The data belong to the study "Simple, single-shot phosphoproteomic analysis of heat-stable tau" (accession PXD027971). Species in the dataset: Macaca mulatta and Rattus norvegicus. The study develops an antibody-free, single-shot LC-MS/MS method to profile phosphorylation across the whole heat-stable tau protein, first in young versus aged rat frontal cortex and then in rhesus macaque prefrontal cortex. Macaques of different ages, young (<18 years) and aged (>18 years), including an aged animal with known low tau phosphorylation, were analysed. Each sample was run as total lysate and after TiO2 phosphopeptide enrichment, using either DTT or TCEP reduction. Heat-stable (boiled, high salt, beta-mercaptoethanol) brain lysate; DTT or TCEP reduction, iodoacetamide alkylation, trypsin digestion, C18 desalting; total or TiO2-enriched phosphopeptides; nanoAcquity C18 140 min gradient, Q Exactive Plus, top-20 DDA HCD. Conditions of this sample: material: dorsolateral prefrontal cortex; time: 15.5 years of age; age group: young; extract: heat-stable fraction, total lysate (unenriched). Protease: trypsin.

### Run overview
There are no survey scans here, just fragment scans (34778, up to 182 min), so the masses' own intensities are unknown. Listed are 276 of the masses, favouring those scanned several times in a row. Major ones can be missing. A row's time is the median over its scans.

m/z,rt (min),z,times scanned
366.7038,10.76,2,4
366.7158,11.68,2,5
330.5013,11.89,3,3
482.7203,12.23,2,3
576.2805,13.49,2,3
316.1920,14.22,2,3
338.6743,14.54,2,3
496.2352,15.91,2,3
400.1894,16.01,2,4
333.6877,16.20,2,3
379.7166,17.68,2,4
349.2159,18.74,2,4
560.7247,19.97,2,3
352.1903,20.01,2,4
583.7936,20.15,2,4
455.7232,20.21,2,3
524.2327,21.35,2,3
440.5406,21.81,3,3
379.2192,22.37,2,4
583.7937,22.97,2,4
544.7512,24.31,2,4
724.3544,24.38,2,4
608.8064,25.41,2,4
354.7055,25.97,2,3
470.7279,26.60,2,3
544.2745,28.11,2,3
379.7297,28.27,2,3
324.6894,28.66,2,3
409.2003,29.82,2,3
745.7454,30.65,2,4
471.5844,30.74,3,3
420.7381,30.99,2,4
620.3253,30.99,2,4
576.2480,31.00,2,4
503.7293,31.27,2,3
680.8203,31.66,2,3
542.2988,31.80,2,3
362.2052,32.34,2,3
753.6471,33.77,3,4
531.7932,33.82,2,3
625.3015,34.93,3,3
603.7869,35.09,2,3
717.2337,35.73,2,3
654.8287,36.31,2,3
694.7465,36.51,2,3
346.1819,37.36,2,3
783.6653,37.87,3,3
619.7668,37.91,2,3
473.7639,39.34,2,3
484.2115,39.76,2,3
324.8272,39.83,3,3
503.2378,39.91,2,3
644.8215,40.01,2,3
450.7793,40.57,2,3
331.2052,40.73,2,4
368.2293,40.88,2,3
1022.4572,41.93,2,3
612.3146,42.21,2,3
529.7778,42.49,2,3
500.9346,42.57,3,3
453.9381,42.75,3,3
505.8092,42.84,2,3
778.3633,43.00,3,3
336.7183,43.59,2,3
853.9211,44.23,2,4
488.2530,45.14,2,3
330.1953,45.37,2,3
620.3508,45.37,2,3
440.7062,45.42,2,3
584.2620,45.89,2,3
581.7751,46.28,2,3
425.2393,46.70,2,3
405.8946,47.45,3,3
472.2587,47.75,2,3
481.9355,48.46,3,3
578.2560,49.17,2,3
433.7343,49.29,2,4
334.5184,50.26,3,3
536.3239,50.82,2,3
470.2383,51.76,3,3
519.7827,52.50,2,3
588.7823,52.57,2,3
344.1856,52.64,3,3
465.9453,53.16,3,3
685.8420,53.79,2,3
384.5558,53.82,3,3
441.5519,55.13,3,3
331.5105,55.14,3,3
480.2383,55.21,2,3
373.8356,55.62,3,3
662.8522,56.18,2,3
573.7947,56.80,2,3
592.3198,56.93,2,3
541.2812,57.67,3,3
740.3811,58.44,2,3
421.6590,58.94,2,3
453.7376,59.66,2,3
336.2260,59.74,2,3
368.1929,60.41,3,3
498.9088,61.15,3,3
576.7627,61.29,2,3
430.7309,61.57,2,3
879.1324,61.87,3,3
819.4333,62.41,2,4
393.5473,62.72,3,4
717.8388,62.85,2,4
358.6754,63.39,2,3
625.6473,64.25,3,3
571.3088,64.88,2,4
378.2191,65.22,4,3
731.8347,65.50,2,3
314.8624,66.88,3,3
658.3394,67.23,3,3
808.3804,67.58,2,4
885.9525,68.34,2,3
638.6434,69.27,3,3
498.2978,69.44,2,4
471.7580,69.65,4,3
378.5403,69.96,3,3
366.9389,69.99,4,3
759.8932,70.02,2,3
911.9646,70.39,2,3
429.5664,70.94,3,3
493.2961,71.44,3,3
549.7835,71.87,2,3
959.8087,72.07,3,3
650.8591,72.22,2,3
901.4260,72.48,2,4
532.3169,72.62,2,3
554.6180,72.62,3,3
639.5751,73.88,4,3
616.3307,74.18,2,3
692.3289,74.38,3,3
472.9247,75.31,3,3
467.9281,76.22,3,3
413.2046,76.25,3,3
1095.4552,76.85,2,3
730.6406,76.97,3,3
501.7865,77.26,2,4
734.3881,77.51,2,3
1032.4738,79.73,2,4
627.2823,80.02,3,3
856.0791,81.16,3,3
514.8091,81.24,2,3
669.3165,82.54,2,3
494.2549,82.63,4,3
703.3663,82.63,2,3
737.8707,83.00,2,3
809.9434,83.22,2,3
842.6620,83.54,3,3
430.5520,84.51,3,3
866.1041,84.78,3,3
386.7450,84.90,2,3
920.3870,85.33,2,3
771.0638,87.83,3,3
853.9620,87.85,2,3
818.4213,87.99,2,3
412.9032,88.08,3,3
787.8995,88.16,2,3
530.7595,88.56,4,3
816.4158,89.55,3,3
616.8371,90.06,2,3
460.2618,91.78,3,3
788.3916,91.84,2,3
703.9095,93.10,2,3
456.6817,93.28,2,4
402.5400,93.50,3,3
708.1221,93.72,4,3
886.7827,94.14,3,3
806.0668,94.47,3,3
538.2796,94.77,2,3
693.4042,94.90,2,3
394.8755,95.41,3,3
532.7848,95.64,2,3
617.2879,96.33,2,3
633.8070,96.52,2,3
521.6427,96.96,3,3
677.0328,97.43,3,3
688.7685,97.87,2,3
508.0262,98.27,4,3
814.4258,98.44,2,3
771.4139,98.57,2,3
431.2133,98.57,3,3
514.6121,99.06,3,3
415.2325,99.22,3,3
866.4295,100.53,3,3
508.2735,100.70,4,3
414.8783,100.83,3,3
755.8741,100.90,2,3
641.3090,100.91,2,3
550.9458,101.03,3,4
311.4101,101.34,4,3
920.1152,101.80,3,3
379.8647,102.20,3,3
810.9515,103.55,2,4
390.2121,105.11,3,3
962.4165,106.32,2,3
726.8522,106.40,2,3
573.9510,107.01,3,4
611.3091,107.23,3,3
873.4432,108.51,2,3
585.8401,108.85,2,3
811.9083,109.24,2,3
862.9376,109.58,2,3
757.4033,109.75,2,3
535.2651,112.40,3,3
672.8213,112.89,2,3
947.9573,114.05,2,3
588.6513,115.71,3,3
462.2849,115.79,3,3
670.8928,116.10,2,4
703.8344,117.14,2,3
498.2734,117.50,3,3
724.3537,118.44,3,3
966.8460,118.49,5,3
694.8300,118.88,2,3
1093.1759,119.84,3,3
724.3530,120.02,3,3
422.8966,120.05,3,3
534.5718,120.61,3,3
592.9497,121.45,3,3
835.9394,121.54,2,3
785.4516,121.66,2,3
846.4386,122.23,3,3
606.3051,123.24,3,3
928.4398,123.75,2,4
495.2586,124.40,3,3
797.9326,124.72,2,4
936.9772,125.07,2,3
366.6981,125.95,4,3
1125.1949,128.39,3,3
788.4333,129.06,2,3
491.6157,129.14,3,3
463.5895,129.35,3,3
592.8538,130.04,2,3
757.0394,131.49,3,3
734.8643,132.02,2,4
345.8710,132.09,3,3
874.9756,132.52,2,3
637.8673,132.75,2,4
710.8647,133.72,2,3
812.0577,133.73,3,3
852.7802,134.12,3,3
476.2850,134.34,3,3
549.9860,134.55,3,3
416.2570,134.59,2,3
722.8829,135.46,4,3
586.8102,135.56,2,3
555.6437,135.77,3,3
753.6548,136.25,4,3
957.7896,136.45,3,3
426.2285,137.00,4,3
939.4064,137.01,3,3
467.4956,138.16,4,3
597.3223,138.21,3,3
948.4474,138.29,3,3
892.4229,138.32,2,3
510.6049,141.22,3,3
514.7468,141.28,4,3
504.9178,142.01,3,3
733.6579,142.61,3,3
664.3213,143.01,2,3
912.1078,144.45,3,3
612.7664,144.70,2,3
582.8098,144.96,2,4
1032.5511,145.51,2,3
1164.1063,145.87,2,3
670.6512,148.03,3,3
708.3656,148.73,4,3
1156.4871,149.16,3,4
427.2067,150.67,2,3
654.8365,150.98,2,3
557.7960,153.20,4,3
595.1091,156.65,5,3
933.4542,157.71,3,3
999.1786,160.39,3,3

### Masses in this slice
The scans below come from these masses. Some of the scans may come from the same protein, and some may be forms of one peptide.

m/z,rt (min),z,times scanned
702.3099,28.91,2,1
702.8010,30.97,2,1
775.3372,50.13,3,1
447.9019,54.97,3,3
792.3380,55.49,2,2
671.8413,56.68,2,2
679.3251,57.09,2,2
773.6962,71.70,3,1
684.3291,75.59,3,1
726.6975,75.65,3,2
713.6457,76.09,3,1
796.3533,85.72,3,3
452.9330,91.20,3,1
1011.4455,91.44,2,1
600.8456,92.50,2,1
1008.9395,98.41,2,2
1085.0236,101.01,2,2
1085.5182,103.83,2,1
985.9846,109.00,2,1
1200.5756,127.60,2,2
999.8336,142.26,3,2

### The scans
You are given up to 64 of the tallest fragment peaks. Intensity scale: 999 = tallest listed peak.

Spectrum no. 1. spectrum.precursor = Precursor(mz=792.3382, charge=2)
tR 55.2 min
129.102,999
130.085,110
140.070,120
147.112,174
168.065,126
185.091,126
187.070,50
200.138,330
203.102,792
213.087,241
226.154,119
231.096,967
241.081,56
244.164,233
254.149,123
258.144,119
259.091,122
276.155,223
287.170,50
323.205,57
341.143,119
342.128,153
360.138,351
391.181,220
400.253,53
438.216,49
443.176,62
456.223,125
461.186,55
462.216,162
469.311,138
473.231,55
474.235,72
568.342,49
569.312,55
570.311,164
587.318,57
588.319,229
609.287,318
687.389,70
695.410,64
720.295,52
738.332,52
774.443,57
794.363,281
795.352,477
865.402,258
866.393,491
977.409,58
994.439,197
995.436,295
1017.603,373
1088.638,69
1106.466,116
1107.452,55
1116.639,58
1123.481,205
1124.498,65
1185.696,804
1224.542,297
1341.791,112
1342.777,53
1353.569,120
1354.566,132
Marked peaks: 129.102 (y1-H2O), 231.096 (b2), 203.102 (a2), 866.393 (y8), 795.352 (y7), 360.138 (b3), 609.287 (y5), 1224.542 (y11), 995.436 (y9), 213.087 (b2-H2O), 276.155 (y2), 391.181 (y3), 1123.481 (y10), 147.112 (y1), 462.216 (y4), 342.128 (b3-H2O), 1354.566 (y12+i), 259.091 (internal EE), 1353.569 (y12), 258.144 (y2-H2O), 1106.466 (y10-NH3), 130.085 (y1-NH3), 443.176 (b4-H2O), 977.409 (y9-H2O), 241.081 (internal EE-H2O), 461.186 (b4), 738.332 (y6), 187.070 (internal GQ(deam))
Assignment: TEETQEAGQ(deam)FADEK
Confidence: almost certain
Source protein: A kinase-anchoring proteins AKAP-5 and AKAP-12 calmodulin (CaM)-binding domain-containing protein (EGK_15252, G7MQ44)

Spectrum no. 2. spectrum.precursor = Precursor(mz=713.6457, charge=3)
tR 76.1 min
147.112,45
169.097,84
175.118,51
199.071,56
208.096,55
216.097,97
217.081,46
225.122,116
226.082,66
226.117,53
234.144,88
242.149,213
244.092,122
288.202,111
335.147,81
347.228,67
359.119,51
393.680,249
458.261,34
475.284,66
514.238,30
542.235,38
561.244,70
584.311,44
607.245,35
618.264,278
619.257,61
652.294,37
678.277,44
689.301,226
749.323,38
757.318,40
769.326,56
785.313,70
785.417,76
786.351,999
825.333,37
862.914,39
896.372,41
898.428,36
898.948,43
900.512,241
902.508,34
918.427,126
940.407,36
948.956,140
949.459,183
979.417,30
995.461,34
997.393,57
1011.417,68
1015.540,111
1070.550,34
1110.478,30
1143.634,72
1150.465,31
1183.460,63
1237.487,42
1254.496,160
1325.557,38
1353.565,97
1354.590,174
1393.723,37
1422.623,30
Marked peaks: 786.351 (y7), 618.264 (y5), 393.680 (y7^2), 689.301 (y6), 1354.590 (y13), 1254.496 (b12), 244.092 (b2), 1353.565 (b13), 216.097 (a2), 169.097 (internal PA), 335.147 (y2), 785.313 (b7), 561.244 (y4), 226.082 (b2-H2O), 1183.460 (b11), 769.326 (y7-NH3), 226.117 (internal PAG), 359.119 (b3), 175.118 (y1), 757.318 (a7)
Assignment: NEDFAAHPGEDAVPAGPEC(cam)R
Confidence: almost certain
Source protein: A kinase-anchoring proteins AKAP-5 and AKAP-12 calmodulin (CaM)-binding domain-containing protein (EGK_15252, G7MQ44)
Another precursor seems to contribute: LQTASDESYKDPTNIQLSK (3+), giving 147.112 (y1), 234.144 (y2), 242.149 (b2), 347.228 (y3), 475.284 (y4), 900.512 (y8), 1015.540 (y9), 1143.634 (y10), 1393.723 (y12)

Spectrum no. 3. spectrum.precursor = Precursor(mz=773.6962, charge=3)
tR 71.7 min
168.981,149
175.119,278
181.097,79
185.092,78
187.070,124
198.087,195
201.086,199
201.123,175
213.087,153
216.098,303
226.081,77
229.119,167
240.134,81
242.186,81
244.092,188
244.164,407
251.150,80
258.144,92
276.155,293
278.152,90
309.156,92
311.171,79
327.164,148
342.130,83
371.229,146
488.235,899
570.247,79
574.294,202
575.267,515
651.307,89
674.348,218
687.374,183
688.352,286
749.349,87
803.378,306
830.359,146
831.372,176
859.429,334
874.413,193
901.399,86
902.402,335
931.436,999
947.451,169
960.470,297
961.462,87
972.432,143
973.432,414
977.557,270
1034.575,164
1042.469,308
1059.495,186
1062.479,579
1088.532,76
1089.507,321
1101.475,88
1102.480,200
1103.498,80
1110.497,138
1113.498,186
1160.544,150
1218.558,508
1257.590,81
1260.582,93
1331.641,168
Marked peaks: 931.436 (y9), 488.235 (y4), 1062.479 (b10), 575.267 (y5), 1042.469 (y10-NH3), 803.378 (y7), 276.155 (y2), 688.352 (y6), 674.348 (b6), 874.413 (y8), 244.092 (internal GAD), 1059.495 (y10), 201.123 (internal LS), 947.451 (b9), 229.119 (internal DL), 213.087 (internal DP), 1160.544 (y11), 327.164 (internal PTQ), 371.229 (b3), 187.070 (internal GE), 1260.582 (b12), 309.156 (internal PTQ-H2O), 258.144 (y2-H2O), 342.130 (internal EDP), 1257.590 (y12), 242.186 (b2), 1103.498 (y21^2), 570.247 (internal PTQGAD), 185.092 (internal SP)
Assignment: LKETCVSGEDPTQGADLSPDEK
Confidence: almost certain
Source protein: A kinase-anchoring proteins AKAP-5 and AKAP-12 calmodulin (CaM)-binding domain-containing protein (EGK_15252, G7MQ44)

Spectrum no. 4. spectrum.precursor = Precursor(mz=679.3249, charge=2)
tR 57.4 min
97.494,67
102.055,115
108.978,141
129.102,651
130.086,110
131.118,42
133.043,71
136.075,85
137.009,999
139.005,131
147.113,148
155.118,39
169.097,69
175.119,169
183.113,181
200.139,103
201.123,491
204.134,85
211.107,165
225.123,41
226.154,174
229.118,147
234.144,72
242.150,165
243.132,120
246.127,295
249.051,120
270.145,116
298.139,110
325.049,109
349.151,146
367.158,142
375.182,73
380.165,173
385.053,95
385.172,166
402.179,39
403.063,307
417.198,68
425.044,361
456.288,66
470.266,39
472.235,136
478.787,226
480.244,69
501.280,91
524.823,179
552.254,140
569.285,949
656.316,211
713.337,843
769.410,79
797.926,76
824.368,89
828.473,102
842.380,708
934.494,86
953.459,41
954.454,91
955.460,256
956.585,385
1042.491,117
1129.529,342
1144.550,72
Marked peaks: 569.285 (y5), 713.337 (y7), 842.380 (y8), 201.123 (a2), 1129.529 (y11), 955.460 (y9), 656.316 (y6), 175.119 (y1), 385.172 (b4-H2O), 211.107 (b2-H2O), 229.118 (b2), 552.254 (y5-NH3), 472.235 (y4), 243.132 (internal LE), 1042.491 (y10), 102.055 (a1), 298.139 (b3-H2O), 824.368 (y8-H2O), 375.182 (y3), 417.198 (internal SSLE), 225.123 (internal LE-H2O)
Assignment: EVSSLEGSPPPCR
Confidence: almost certain
Source protein: A kinase-anchoring proteins AKAP-5 and AKAP-12 calmodulin (CaM)-binding domain-containing protein (EGK_15252, G7MQ44)

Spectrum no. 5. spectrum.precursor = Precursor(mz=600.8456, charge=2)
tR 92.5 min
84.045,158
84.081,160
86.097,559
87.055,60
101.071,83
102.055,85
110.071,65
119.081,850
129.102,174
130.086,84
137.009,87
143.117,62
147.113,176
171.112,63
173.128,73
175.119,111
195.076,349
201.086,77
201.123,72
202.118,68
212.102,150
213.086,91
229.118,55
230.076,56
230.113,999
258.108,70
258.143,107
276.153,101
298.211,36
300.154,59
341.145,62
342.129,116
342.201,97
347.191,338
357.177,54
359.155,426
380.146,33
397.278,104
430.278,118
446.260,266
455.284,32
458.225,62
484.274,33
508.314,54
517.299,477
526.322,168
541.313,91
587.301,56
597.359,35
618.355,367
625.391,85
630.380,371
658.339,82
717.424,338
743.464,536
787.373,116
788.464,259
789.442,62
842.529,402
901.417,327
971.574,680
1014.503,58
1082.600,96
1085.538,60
Marked peaks: 230.113 (b2), 971.574 (y9), 86.097 (imm(L/I)), 743.464 (y7), 517.299 (y5), 359.155 (b3), 842.529 (y8), 630.380 (y6), 347.191 (y3), 446.260 (y4), 147.113 (y1), 129.102 (y1-H2O), 84.081 (imm(K-NH3)), 84.045 (imm(E-H2O)), 212.102 (b2-H2O), 342.129 (b3-NH3), 258.143 (y2-H2O), 397.278 (internal VLLA), 276.153 (y2), 342.201 (internal EVL), 1082.600 (y10-NH3), 213.086 (b2-NH3), 541.313 (y10-H2O^2), 102.055 (imm(E)), 130.086 (y1-NH3), 101.071 (imm(Q)), 201.086 (internal AE), 201.123 (internal EV-CO), 258.108 (internal QE), 202.118 (a2), 171.112 (internal AV), 458.225 (b4), 143.117 (internal AV-CO), 341.145 (b3-H2O), 300.154 (internal VAE), 229.118 (internal EV), 357.177 (internal QEV), 298.211 (internal LLA), 455.284 (internal EVLL)
Assignment: TQEVLLAVAEK
Confidence: almost certain
Source protein: A kinase-anchoring proteins AKAP-5 and AKAP-12 calmodulin (CaM)-binding domain-containing protein (EGK_15252, G7MQ44)

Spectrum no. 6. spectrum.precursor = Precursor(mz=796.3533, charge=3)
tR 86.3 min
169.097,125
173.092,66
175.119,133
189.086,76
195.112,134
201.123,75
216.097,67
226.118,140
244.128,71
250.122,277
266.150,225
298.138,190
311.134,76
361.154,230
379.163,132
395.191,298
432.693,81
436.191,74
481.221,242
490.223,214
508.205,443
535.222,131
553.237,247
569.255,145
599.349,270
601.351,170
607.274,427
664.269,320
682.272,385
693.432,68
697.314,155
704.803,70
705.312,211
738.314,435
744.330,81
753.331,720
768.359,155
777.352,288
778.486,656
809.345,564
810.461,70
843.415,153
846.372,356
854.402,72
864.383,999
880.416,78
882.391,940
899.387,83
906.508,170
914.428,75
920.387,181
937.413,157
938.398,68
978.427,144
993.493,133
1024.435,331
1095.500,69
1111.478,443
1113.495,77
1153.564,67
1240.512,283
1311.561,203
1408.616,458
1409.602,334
Marked peaks: 864.383 (b8-H2O), 882.391 (b8), 753.331 (y14^2), 809.345 (y7), 1408.616 (y13), 508.205 (y4), 1111.478 (y10), 738.314 (y6), 607.274 (y5), 682.272 (b6), 1024.435 (y9), 664.269 (b6-H2O), 395.191 (internal PPAE), 777.352 (b7-H2O), 1240.512 (y11), 250.122 (y2), 553.237 (b5), 481.221 (b9-H2O^2), 361.154 (y3-H2O), 266.150 (internal PPA), 490.223 (b9^2), 1311.561 (y12), 298.138 (internal PAE), 920.387 (y8-NH3), 937.413 (y8), 569.255 (internal PPAESS), 195.112 (internal PP), 379.163 (y3), 535.222 (b5-H2O), 169.097 (internal PA), 432.693 (b8-H2O^2), 744.330 (y14-H2O^2), 201.123 (internal IS), 854.402 (a8), 704.803 (y13^2), 216.097 (internal QS)
Assignment: EQSHAEISPPAESSQAMVEECK
Confidence: almost certain
Source protein: A kinase-anchoring proteins AKAP-5 and AKAP-12 calmodulin (CaM)-binding domain-containing protein (EGK_15252, G7MQ44)

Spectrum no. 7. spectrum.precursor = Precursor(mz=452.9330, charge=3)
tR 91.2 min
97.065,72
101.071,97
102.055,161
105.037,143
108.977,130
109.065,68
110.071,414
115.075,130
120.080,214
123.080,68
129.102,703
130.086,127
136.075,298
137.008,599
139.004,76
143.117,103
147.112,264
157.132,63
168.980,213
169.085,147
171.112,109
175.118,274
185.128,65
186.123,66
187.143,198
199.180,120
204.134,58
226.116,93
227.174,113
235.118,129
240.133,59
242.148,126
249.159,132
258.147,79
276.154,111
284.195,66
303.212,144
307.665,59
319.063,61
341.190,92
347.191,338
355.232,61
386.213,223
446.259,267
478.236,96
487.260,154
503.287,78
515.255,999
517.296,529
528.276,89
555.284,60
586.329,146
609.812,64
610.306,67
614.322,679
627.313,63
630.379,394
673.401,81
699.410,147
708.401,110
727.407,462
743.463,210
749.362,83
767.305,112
Against scan 5, this peptide measures about 156.10 Da heavier. Recurring here: that scan's y1, y2, y3, y4, y5, y6 and y7. Shifted by that mass: scan 5's b2 to 386.213 (b3 here), b3 to 515.255 (b4 here), b4 to 614.322 (b5 here).
Marked peaks: 515.255 (b4), 129.102 (y1-H2O), 614.322 (b5), 517.296 (y5), 727.407 (b6), 630.379 (y6), 347.191 (y3), 446.259 (y4), 147.112 (y1), 386.213 (b3), 743.463 (y7), 102.055 (imm(E)), 487.260 (a4), 699.410 (a6), 586.329 (a5), 130.086 (y1-NH3), 242.148 (internal AVA), 199.180 (internal LL-CO), 227.174 (internal LL), 276.154 (y2), 171.112 (internal AV), 143.117 (internal AV-CO), 101.071 (imm(Q)), 258.147 (y2-H2O), 284.195 (internal LAV), 185.128 (internal LA), 157.132 (internal LA-CO), 355.232 (internal LAVA), 307.665 (b5^2)
Assignment: RTQEVLLAVAEK
Confidence: almost certain
Source protein: A kinase-anchoring proteins AKAP-5 and AKAP-12 calmodulin (CaM)-binding domain-containing protein (EGK_15252, G7MQ44)

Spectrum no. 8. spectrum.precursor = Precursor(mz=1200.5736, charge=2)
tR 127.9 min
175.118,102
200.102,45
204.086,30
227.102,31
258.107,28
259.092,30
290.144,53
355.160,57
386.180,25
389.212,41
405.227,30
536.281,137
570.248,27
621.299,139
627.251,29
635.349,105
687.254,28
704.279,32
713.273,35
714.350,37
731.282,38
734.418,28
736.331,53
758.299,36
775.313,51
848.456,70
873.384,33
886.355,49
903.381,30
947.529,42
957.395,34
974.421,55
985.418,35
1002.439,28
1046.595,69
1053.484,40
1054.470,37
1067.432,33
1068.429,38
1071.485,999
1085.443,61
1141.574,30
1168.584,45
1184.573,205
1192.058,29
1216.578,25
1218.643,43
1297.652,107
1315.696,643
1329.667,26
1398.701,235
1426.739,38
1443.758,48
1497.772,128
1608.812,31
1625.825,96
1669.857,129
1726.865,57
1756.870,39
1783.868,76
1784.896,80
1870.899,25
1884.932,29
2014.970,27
Marked peaks: 1071.485 (y9), 1398.701 (y12), 1184.573 (y10), 621.299 (y5), 1497.772 (y13), 1297.652 (y11), 175.118 (y1), 1625.825 (y14), 974.421 (y8), 736.331 (y6), 775.313 (b7), 886.355 (b8-NH3), 200.102 (b2), 1053.484 (y9-H2O), 1756.870 (y15), 1054.470 (y9-NH3), 758.299 (b7-NH3), 985.418 (b9-NH3), 957.395 (y8-NH3), 873.384 (y7), 1608.812 (y14-NH3), 903.381 (b8), 405.227 (y3), 1192.058 (precursor-NH3^2), 627.251 (b6-NH3), 1002.439 (b9), 2014.970 (y18), 1329.667 (b12), 1216.578 (b11), 1870.899 (y16), 386.180 (b3)
Assignment: AQWGSNMQVTLIPTHDSEVMR
Confidence: almost certain
Source protein: Microtubule-associated protein 1B (EGK_16567, G7MU92)

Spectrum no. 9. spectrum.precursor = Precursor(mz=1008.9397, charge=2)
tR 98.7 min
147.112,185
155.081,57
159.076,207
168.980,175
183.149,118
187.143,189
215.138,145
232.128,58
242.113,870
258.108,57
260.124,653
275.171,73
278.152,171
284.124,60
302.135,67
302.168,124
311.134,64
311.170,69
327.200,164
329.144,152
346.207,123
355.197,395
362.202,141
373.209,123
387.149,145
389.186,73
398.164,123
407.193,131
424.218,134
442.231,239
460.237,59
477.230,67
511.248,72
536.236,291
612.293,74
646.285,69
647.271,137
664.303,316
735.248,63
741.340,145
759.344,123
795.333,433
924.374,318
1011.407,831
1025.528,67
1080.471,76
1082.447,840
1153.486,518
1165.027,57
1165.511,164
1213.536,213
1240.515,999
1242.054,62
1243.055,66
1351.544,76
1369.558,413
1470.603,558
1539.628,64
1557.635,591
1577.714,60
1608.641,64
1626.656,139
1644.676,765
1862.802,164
Marked peaks: 1240.515 (y11), 242.113 (b3-H2O), 1082.447 (y9), 1011.407 (y8), 1644.676 (y15), 260.124 (b3), 1557.635 (y14), 1470.603 (y13), 1153.486 (y10), 795.333 (y6), 1369.558 (y12), 355.197 (b4-H2O), 924.374 (y7), 536.236 (y4), 442.231 (b5-H2O), 159.076 (b2), 187.143 (internal TL-CO), 147.112 (y1), 278.152 (y2), 215.138 (internal TL), 387.149 (internal QEE), 1626.656 (y15-H2O), 647.271 (y5-NH3), 407.193 (y3), 302.168 (internal TLS), 759.344 (b8-H2O), 373.209 (b4), 1351.544 (y12-H2O), 389.186 (y3-H2O), 646.285 (y5-H2O), 1539.628 (y14-H2O), 460.237 (b5), 232.128 (a3), 258.108 (internal QE)
Assignment: SATLSSTESAASEMQEEMK
Confidence: almost certain
Source protein: A kinase-anchoring proteins AKAP-5 and AKAP-12 calmodulin (CaM)-binding domain-containing protein (EGK_15252, G7MQ44)

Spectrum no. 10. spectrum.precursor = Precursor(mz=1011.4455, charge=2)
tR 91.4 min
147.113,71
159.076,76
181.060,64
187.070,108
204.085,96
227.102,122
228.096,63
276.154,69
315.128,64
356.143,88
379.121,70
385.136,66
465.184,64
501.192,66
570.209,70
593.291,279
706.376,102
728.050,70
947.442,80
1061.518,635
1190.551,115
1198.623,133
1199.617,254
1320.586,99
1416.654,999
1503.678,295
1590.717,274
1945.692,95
Marked peaks: 1416.654 (y12), 1061.518 (y9), 1503.678 (y13), 593.291 (y5), 1590.717 (y14), 227.102 (internal PE), 1190.551 (y10), 187.070 (b2), 706.376 (y6), 356.143 (internal PEE), 947.442 (y8-NH3), 159.076 (a2), 147.113 (y1), 276.154 (y2), 501.192 (b6-H2O)
Assignment: GESSASSPEEPEEITCLEK
Confidence: almost certain
Source protein: A kinase-anchoring proteins AKAP-5 and AKAP-12 calmodulin (CaM)-binding domain-containing protein (EGK_15252, G7MQ44)

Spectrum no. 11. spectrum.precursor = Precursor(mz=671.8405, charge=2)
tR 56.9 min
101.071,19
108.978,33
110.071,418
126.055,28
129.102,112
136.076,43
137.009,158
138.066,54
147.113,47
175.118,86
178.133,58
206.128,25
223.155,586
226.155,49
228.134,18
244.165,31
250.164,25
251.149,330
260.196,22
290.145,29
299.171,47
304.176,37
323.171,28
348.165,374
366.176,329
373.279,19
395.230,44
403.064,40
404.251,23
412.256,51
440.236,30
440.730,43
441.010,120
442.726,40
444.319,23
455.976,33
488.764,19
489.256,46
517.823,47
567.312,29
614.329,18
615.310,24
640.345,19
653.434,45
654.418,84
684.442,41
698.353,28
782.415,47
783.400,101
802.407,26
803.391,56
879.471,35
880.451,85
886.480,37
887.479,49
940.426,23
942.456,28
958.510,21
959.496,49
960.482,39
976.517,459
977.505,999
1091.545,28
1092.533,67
Marked peaks: 977.505 (y9), 223.155 (a2), 110.071 (imm(H)), 348.165 (b3-H2O), 251.149 (b2), 366.176 (b3), 783.400 (y7), 175.118 (y1), 880.451 (y8), 1092.533 (y10), 959.496 (y9-H2O), 489.256 (y9^2), 440.730 (y8^2), 960.482 (y9-NH3), 290.145 (y2), 615.310 (y5)
Assignment: HIDPPPAPVQ(deam)DR
Confidence: highly likely
Source protein: Microtubule-associated protein 1B (EGK_16567, G7MU92)

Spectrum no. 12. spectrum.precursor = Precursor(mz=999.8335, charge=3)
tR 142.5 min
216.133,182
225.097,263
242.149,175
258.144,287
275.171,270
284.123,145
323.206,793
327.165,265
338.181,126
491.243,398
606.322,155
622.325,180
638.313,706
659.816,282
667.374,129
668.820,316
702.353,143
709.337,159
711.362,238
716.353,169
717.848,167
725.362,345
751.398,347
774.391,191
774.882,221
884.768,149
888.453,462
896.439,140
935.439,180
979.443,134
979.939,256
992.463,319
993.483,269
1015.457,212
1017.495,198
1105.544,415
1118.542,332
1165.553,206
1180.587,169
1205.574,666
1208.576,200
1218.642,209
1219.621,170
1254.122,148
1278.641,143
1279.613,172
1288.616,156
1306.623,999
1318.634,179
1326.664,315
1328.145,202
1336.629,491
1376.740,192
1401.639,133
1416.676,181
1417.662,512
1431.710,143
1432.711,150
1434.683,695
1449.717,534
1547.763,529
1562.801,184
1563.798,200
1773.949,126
Marked peaks: -
Assignment: no peptide assigned
Part of the spectrum fits: ESKPPKPADEEAGIIQTSTEHIFSEQK (3+), giving 275.171 (y2), 491.243 (y4), 638.313 (y5), 667.374 (b6), 751.398 (y6), 888.453 (y7), 1017.495 (y8), 1118.542 (y9), 1205.574 (y10), 1208.576 (b11), 1279.613 (b12), 1306.623 (y11), 1434.683 (y12), 1449.717 (b14), 1547.763 (y13), 1562.801 (b15)

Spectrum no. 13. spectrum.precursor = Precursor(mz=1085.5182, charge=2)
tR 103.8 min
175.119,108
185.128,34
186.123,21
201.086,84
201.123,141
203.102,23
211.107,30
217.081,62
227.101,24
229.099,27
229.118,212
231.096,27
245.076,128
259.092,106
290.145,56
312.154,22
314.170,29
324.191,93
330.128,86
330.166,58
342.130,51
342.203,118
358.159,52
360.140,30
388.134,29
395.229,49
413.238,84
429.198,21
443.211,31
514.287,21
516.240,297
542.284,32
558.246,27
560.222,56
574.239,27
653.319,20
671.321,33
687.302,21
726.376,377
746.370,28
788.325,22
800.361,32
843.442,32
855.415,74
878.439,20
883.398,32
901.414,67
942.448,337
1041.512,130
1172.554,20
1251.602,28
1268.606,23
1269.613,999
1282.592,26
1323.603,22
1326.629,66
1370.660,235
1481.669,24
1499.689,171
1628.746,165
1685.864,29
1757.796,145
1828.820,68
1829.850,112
Marked peaks: 1269.613 (y11), 726.376 (y6), 942.448 (y8), 516.240 (y4), 1370.660 (y12), 229.118 (b2), 1499.689 (y13), 1628.746 (y14), 1757.796 (y15), 201.123 (a2), 1041.512 (y9), 245.076 (internal EN(deam)), 342.203 (b3), 175.119 (y1), 259.092 (internal EE), 324.191 (b3-H2O), 330.128 (internal AEE), 413.238 (b4), 201.086 (internal AE), 855.415 (y7), 1828.820 (y16), 901.414 (b8), 217.081 (internal SE), 290.145 (y2), 342.130 (internal PEN(deam)), 395.229 (b4-H2O), 185.128 (internal IA), 671.321 (b6), 542.284 (b5), 883.398 (b8-H2O), 800.361 (b7), 443.211 (internal IAEE), 211.107 (b2-H2O), 360.140 (internal EET), 314.170 (internal IAE), 388.134 (internal EEE), 1251.602 (y11-H2O), 229.099 (internal PM), 231.096 (internal ET), 227.101 (internal EP), 203.102 (internal ET-CO), 514.287 (a5), 1172.554 (y10), 653.319 (b6-H2O)
Assignment: EVIAEEETPMVSEPLPEN(deam)R
Confidence: almost certain
Source protein: A kinase-anchoring proteins AKAP-5 and AKAP-12 calmodulin (CaM)-binding domain-containing protein (EGK_15252, G7MQ44)

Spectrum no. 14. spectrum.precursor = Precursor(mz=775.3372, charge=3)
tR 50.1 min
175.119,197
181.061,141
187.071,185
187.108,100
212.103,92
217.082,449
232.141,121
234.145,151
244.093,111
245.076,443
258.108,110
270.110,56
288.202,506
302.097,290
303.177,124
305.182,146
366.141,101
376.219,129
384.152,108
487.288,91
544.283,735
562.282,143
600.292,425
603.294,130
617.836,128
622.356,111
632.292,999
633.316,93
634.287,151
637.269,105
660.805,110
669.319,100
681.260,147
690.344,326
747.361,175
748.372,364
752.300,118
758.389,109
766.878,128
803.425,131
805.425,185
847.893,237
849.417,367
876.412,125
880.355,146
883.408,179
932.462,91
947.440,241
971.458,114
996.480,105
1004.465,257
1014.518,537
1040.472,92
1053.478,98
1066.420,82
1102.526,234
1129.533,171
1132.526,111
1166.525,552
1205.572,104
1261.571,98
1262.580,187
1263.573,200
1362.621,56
Marked peaks: 1014.518 (y11), 217.082 (a2), 245.076 (b2), 690.344 (y8), 302.097 (b3), 947.440 (y21^2), 847.893 (y18^2), 883.408 (y19^2), 1129.533 (y12), 234.145 (y2), 305.182 (y3), 562.282 (y6), 803.425 (y9), 376.219 (y4), 752.300 (b16-H2O^2), 244.093 (internal GEG), 258.108 (internal EGA), 633.316 (y7), 1040.472 (y23^2)
Assignment: DEGEGAAGAGDHQDPNLGAGEAASK
Confidence: almost certain
Source protein: A kinase-anchoring proteins AKAP-5 and AKAP-12 calmodulin (CaM)-binding domain-containing protein (EGK_15252, G7MQ44)
Another precursor seems to contribute: SVTEQGAELSNEER (2+), giving 175.119 (y1), 187.108 (b2), 747.361 (y6), 1004.465 (y9), 1132.526 (y10), 1261.571 (y11), 1362.621 (y12)

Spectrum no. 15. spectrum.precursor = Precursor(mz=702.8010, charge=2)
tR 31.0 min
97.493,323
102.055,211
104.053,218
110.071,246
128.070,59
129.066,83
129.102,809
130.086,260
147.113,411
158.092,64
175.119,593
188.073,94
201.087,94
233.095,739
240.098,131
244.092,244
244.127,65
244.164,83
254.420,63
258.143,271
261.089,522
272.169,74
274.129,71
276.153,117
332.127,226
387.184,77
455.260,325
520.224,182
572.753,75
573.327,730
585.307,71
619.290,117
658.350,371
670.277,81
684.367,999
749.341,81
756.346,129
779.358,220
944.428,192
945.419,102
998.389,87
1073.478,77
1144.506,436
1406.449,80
Marked peaks: 129.102 (y1-H2O), 233.095 (a2), 261.089 (b2), 1144.506 (y10), 147.113 (y1), 258.143 (y2-H2O), 130.086 (y1-NH3), 110.071 (imm(H)), 332.127 (b3), 104.053 (imm(M)), 102.055 (imm(E)), 944.428 (y8), 520.224 (y4), 756.346 (y6), 619.290 (y5), 276.153 (y2), 201.087 (internal EA), 387.184 (y3-H2O), 1073.478 (y9), 572.753 (y10^2)
Assignment: MEAESTHVN(deam)EEK
Confidence: almost certain
Source protein: A kinase-anchoring proteins AKAP-5 and AKAP-12 calmodulin (CaM)-binding domain-containing protein (EGK_15252, G7MQ44)

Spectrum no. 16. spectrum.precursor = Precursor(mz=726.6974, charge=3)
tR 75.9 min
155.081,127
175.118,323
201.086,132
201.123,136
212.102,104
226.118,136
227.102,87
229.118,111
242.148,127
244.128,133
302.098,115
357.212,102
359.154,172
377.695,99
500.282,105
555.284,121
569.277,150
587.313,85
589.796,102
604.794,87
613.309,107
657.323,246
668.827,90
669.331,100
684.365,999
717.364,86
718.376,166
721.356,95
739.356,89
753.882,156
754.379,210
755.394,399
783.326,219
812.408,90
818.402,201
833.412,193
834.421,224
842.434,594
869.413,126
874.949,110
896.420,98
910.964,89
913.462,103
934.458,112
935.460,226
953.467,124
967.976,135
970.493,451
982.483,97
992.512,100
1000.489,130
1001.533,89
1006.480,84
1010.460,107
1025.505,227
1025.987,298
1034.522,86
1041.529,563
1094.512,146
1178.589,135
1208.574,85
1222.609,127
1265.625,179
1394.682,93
Marked peaks: 684.365 (y6), 842.434 (y8), 1041.529 (y10), 970.493 (y9), 755.394 (y7), 175.118 (y1), 1025.505 (y19^2), 754.379 (y14^2+i), 818.402 (y15^2), 1265.625 (y12), 359.154 (b3), 753.882 (y14^2), 569.277 (b10^2), 201.123 (internal VE-CO), 226.118 (b2-H2O), 1178.589 (y11), 967.976 (y18^2), 244.128 (b2), 1000.489 (b9), 242.148 (internal LQ), 953.467 (y9-NH3), 302.098 (internal DDA), 229.118 (internal VE), 874.949 (y16^2), 500.282 (y4), 913.462 (b8), 589.796 (y11^2), 669.331 (b12^2+i), 896.420 (b8-NH3), 982.483 (b9-H2O), 668.827 (b12^2), 739.356 (b14-NH3^2), 227.102 (b2-NH3), 604.794 (b11^2), 587.313 (y5), 1208.574 (b11)
Assignment: KDDALELQSHAQSAPSPVER
Confidence: almost certain
Source protein: A kinase-anchoring proteins AKAP-5 and AKAP-12 calmodulin (CaM)-binding domain-containing protein (EGK_15252, G7MQ44)

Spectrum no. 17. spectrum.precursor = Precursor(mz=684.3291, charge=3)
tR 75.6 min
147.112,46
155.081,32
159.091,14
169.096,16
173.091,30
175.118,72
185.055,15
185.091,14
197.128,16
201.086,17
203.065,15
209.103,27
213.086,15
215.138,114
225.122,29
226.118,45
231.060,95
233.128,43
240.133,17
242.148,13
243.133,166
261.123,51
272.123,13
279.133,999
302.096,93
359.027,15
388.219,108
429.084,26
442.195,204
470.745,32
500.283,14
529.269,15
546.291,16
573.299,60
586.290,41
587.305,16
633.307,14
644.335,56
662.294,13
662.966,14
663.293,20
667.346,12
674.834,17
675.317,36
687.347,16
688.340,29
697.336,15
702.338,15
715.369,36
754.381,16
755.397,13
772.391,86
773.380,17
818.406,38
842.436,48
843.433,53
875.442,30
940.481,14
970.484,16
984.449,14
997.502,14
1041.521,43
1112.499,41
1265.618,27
Marked peaks: 231.060 (b2), 302.096 (b3), 175.118 (y1), 843.433 (y8+i), 842.436 (y8), 1041.521 (y10), 818.406 (y15^2), 688.340 (y13-H2O^2), 1265.618 (y12), 587.305 (y5), 970.484 (y9), 697.336 (y13^2), 203.065 (a2), 500.283 (y4), 633.307 (y12^2), 755.397 (y7), 667.346 (y6-NH3)
Assignment: DDALELQSHAQSAPSPVER via the M+1 peak
Confidence: about even
Alternatives: DDALELQ(deam)SHAQSAPSPVER (less likely)
The extra dalton could be deamidation or an isotope peak.
Source protein: A kinase-anchoring proteins AKAP-5 and AKAP-12 calmodulin (CaM)-binding domain-containing protein (EGK_15252, G7MQ44)

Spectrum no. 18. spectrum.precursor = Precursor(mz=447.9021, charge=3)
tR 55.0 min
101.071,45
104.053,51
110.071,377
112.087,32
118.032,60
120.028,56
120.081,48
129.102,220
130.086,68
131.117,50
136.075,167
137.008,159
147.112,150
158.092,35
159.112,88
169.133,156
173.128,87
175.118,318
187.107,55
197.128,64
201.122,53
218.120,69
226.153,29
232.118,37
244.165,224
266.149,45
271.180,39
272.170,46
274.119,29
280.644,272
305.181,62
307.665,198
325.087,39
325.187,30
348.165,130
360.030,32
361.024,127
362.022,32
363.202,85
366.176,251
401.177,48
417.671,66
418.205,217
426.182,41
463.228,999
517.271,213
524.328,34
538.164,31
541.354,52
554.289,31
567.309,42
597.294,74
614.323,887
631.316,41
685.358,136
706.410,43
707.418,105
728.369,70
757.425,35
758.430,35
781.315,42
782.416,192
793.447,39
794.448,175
Relative to scan 11, this peptide measures about 0.98 Da lighter. Recurring here: that scan's b3 and y1. Moved by the same mass: scan 11's y5 to 614.323, y7 to 782.416.
Marked peaks: 463.228 (b4), 614.323 (y5), 110.071 (imm(H)), 175.118 (y1), 280.644 (b5^2), 366.176 (b3), 418.205 (y3), 517.271 (y4), 307.665 (y5^2), 782.416 (y7), 169.133 (internal PV-CO), 685.358 (y6), 348.165 (b3-H2O), 363.202 (internal PPPA), 597.294 (y5-NH3), 728.369 (b7), 197.128 (internal PV), 401.177 (y3-NH3), 266.149 (internal PPA), 101.071 (imm(Q)), 232.118 (b4^2), 158.092 (y1-NH3), 112.087 (imm(R-NH3)), 325.187 (internal PVQ)
Assignment: HIDPPPAPVQDR
Confidence: almost certain
Source protein: Microtubule-associated protein 1B (EGK_16567, G7MU92)

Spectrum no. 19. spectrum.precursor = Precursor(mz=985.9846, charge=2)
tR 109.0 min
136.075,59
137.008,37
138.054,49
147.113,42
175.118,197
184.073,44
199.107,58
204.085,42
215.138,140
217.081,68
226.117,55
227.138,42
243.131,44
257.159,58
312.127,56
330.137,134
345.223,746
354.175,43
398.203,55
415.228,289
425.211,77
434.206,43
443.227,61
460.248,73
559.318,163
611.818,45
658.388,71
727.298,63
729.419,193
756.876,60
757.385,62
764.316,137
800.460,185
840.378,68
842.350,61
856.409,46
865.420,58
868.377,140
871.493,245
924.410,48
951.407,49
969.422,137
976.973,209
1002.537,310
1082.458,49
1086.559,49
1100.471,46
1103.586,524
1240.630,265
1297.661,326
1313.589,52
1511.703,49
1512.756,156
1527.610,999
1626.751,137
Marked peaks: 345.223 (y3), 1103.586 (y11), 1297.661 (y13), 1002.537 (y10), 1240.630 (y12), 871.493 (y9), 976.973 (precursor-H2O^2), 175.118 (y1), 729.419 (y7), 800.460 (y8), 559.318 (y5), 1512.756 (y15), 868.377 (b8), 215.138 (a2), 969.422 (b9), 1626.751 (b16), 460.248 (y4), 658.388 (y6), 217.081 (internal SE), 840.378 (a8), 757.385 (y15^2+i), 443.227 (y4-NH3), 756.876 (y15^2), 1313.589 (b13), 1082.458 (b10-H2O), 1511.703 (b15), 951.407 (b9-H2O), 1086.559 (y11-NH3), 856.409 (y17-NH3^2), 1100.471 (b10), 611.818 (y12-H2O^2), 243.131 (b2)
Assignment: ELSESQGHTMAAAVVDGIR
Confidence: almost certain
Source protein: A kinase-anchoring proteins AKAP-5 and AKAP-12 calmodulin (CaM)-binding domain-containing protein (EGK_15252, G7MQ44)

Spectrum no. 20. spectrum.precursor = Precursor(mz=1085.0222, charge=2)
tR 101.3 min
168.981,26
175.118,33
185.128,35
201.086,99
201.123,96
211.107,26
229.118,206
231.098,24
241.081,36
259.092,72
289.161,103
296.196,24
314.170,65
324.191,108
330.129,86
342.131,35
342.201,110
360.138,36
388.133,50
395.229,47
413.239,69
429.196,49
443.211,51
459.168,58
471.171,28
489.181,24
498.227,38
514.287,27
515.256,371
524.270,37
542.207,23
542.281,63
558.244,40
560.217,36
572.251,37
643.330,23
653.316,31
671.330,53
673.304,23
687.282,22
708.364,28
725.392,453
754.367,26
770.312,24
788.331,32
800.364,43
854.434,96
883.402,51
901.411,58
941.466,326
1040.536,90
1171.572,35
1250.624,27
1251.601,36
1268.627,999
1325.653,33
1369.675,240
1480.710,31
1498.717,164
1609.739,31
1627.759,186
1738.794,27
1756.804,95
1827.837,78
Compared with scan 13, this peptide measures about 0.99 Da lighter. Recurring here: that scan's b2, b3, b4, b5, b7, b8 and y1. Shifted by that mass: that scan's y2 to 289.161, y4 to 515.256, y6 to 725.392, y7 to 854.434, y8 to 941.466.
Marked peaks: 1268.627 (y11), 725.392 (y6), 515.256 (y4), 941.466 (y8), 1369.675 (y12), 229.118 (b2), 1627.759 (y14), 1498.717 (y13), 342.201 (b3), 324.191 (b3-H2O), 289.161 (y2), 201.086 (internal AE), 201.123 (a2), 854.434 (y7), 1756.804 (y15), 1040.536 (y9), 330.129 (internal AEE), 1827.837 (y16), 259.092 (internal EE), 413.239 (b4), 314.170 (internal IAE), 542.281 (b5), 459.168 (internal AEEE), 901.411 (b8), 883.402 (b8-H2O), 443.211 (internal IAEE), 388.133 (internal EEE), 395.229 (b4-H2O), 800.364 (b7), 498.227 (y4-NH3), 524.270 (b5-H2O), 360.138 (internal EET), 241.081 (internal EE-H2O), 1251.601 (y11-NH3), 1171.572 (y10), 185.128 (internal IA), 342.131 (internal EET-H2O), 175.118 (y1), 653.316 (b6-H2O), 1609.739 (y14-H2O), 1480.710 (y13-H2O), 708.364 (y6-NH3), 514.287 (a5), 1738.794 (y15-H2O), 1250.624 (y11-H2O), 211.107 (b2-H2O), 231.098 (internal ET), 489.181 (internal EEET)
Assignment: EVIAEEETPMVSEPLPENR
Confidence: almost certain
Source protein: A kinase-anchoring proteins AKAP-5 and AKAP-12 calmodulin (CaM)-binding domain-containing protein (EGK_15252, G7MQ44)

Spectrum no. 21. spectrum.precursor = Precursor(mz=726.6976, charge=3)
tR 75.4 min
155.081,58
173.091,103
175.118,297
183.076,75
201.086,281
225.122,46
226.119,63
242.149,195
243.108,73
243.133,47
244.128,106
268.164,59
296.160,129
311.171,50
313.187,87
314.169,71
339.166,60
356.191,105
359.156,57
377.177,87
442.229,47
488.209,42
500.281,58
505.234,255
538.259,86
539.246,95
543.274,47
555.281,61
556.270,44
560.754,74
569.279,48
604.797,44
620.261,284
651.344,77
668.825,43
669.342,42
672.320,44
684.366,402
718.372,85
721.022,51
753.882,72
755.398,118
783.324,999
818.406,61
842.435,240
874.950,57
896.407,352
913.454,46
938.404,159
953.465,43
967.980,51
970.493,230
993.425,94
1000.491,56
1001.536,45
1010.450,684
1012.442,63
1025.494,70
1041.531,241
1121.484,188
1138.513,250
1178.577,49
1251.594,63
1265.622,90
The same precursor as scan 16. Recurring here: that scan's y9, y10, y12, y14^2, y15^2, y16^2, y18^2 and y19^2.
Marked peaks: 684.366 (y6), 175.118 (y1), 1041.531 (y10), 842.435 (y8), 970.493 (y9), 296.160 (internal ALE-H2O), 755.398 (y7), 244.128 (b2), 1265.622 (y12), 753.882 (y14^2), 314.169 (internal ALE), 1025.494 (y19^2), 226.119 (b2-H2O), 818.406 (y15^2), 500.281 (y4), 359.156 (b3), 874.950 (y16^2), 1000.491 (b9), 721.022 (precursor-NH3^3), 967.980 (y18^2), 569.279 (b10^2), 543.274 (b5), 913.454 (b8), 672.320 (b6), 604.797 (b11^2), 668.825 (b12^2), 953.465 (y9-NH3)
Assignment: KDDALELQSHAQSAPSPVER
Confidence: almost certain
Source protein: A kinase-anchoring proteins AKAP-5 and AKAP-12 calmodulin (CaM)-binding domain-containing protein (EGK_15252, G7MQ44)

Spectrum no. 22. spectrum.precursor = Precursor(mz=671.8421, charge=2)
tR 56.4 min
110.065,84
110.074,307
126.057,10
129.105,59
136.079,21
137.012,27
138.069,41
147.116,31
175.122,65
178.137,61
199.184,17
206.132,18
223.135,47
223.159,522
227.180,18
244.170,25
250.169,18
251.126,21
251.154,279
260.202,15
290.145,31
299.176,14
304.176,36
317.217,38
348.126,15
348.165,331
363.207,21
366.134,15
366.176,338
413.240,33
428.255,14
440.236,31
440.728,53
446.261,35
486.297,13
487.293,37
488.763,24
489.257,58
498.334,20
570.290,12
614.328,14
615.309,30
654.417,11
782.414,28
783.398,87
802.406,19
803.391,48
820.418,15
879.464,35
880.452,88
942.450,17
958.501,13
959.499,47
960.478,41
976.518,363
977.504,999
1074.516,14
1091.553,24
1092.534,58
Same precursor as scan 11. Recurring here: scan 11's y2, y5, y7, y8, y8^2, y9, y9^2 and y10.
Marked peaks: 977.504 (y9), 223.159 (a2), 366.176 (b3), 348.165 (b3-H2O), 110.074 (imm(H)), 251.154 (b2), 880.452 (y8), 783.398 (y7), 1092.534 (y10), 489.257 (y9^2), 440.728 (y8^2), 959.499 (y9-H2O), 960.478 (y9-NH3), 290.145 (y2), 615.309 (y5), 1074.516 (y10-H2O)
Assignment: HIDPPPAPVQ(deam)DR
Confidence: highly likely
Source protein: Microtubule-associated protein 1B (EGK_16567, G7MU92)

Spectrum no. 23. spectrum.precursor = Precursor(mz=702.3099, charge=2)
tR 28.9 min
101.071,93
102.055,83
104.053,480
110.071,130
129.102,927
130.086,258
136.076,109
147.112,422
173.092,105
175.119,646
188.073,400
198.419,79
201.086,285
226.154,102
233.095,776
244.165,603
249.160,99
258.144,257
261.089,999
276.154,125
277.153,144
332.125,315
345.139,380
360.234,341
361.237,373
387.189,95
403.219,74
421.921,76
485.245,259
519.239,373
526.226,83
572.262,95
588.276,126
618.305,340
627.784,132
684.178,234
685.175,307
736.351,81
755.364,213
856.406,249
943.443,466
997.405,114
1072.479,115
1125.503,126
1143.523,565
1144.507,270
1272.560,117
Relative to scan 15, this peptide measures about 0.98 Da lighter. Shared peaks include scan 15's b2, b3, y1 and y2. Moved by the same mass: that scan's y4 to 519.239, y5 to 618.305, y6 to 755.364, y8 to 943.443, y9 to 1072.479.
Marked peaks: 261.089 (b2), 129.102 (y1-H2O), 233.095 (a2), 1143.523 (y10), 104.053 (imm(M)), 943.443 (y8), 147.112 (y1), 519.239 (y4), 618.305 (y5), 332.125 (b3), 201.086 (internal EA), 130.086 (y1-NH3), 258.144 (y2-H2O), 856.406 (y7), 755.364 (y6), 627.784 (y11-H2O^2), 110.071 (imm(H)), 1125.503 (y10-H2O), 276.154 (y2), 1272.560 (y11), 1072.479 (y9), 173.092 (internal EA-CO), 387.189 (y3-H2O), 572.262 (y10^2), 102.055 (imm(E))
Assignment: MEAESTHVNEEK
Confidence: almost certain
Source protein: A kinase-anchoring proteins AKAP-5 and AKAP-12 calmodulin (CaM)-binding domain-containing protein (EGK_15252, G7MQ44)

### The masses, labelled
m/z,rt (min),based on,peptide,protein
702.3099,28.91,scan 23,MEAESTHVNEEK,A kinase-anchoring proteins AKAP-5 and AKAP-12 calmodulin (CaM)-binding domain-containing protein (G7MQ44)
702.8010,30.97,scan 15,MEAESTHVN(deam)EEK,A kinase-anchoring proteins AKAP-5 and AKAP-12 calmodulin (CaM)-binding domain-containing protein (G7MQ44)
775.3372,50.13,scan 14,DEGEGAAGAGDHQDPNLGAGEAASK,A kinase-anchoring proteins AKAP-5 and AKAP-12 calmodulin (CaM)-binding domain-containing protein (G7MQ44)
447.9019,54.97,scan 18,HIDPPPAPVQDR,Microtubule-associated protein 1B (G7MU92)
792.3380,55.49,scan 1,TEETQEAGQ(deam)FADEK,A kinase-anchoring proteins AKAP-5 and AKAP-12 calmodulin (CaM)-binding domain-containing protein (G7MQ44)
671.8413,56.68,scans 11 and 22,HIDPPPAPVQ(deam)DR,Microtubule-associated protein 1B (G7MU92)
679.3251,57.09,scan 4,EVSSLEGSPPPCR,A kinase-anchoring proteins AKAP-5 and AKAP-12 calmodulin (CaM)-binding domain-containing protein (G7MQ44)
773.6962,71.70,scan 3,LKETCVSGEDPTQGADLSPDEK,A kinase-anchoring proteins AKAP-5 and AKAP-12 calmodulin (CaM)-binding domain-containing protein (G7MQ44)
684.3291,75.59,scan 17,DDALELQSHAQSAPSPVER via the M+1 peak (uncertain),A kinase-anchoring proteins AKAP-5 and AKAP-12 calmodulin (CaM)-binding domain-containing protein (G7MQ44)
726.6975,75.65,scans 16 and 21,KDDALELQSHAQSAPSPVER,A kinase-anchoring proteins AKAP-5 and AKAP-12 calmodulin (CaM)-binding domain-containing protein (G7MQ44)
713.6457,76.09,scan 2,NEDFAAHPGEDAVPAGPEC(cam)R,A kinase-anchoring proteins AKAP-5 and AKAP-12 calmodulin (CaM)-binding domain-containing protein (G7MQ44)
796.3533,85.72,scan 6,EQSHAEISPPAESSQAMVEECK,A kinase-anchoring proteins AKAP-5 and AKAP-12 calmodulin (CaM)-binding domain-containing protein (G7MQ44)
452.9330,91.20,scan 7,RTQEVLLAVAEK,A kinase-anchoring proteins AKAP-5 and AKAP-12 calmodulin (CaM)-binding domain-containing protein (G7MQ44)
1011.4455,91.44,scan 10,GESSASSPEEPEEITCLEK,A kinase-anchoring proteins AKAP-5 and AKAP-12 calmodulin (CaM)-binding domain-containing protein (G7MQ44)
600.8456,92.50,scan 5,TQEVLLAVAEK,A kinase-anchoring proteins AKAP-5 and AKAP-12 calmodulin (CaM)-binding domain-containing protein (G7MQ44)
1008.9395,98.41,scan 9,SATLSSTESAASEMQEEMK,A kinase-anchoring proteins AKAP-5 and AKAP-12 calmodulin (CaM)-binding domain-containing protein (G7MQ44)
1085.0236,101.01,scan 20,EVIAEEETPMVSEPLPENR,A kinase-anchoring proteins AKAP-5 and AKAP-12 calmodulin (CaM)-binding domain-containing protein (G7MQ44)
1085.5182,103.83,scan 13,EVIAEEETPMVSEPLPEN(deam)R,A kinase-anchoring proteins AKAP-5 and AKAP-12 calmodulin (CaM)-binding domain-containing protein (G7MQ44)
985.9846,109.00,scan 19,ELSESQGHTMAAAVVDGIR,A kinase-anchoring proteins AKAP-5 and AKAP-12 calmodulin (CaM)-binding domain-containing protein (G7MQ44)
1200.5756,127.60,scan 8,AQWGSNMQVTLIPTHDSEVMR,Microtubule-associated protein 1B (G7MU92)
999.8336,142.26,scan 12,not assigned,-

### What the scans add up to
- Scans 1, 2, 3, 4, 5, 6, 7, 9, 10, 13, 14, 15, 16, 17, 19, 20, 21 and 23: 15 peptides of A kinase-anchoring proteins AKAP-5 and AKAP-12 calmodulin (CaM)-binding domain-containing protein (EGK_15252, G7MQ44). These scans cover residues 150-174, 192-213, 412-433, 509-527, 586-604, 829-847, 886-904, 984-995, 1207-1220, 1262-1281, 1292-1303, 1334-1346 and 1407-1426 of its 1729 residues.
- Scans 8, 11, 18 and 22: 2 peptides of Microtubule-associated protein 1B (EGK_16567, G7MU92). These scans cover residues 2197-2208 and 2410-2430 of its 2468 residues.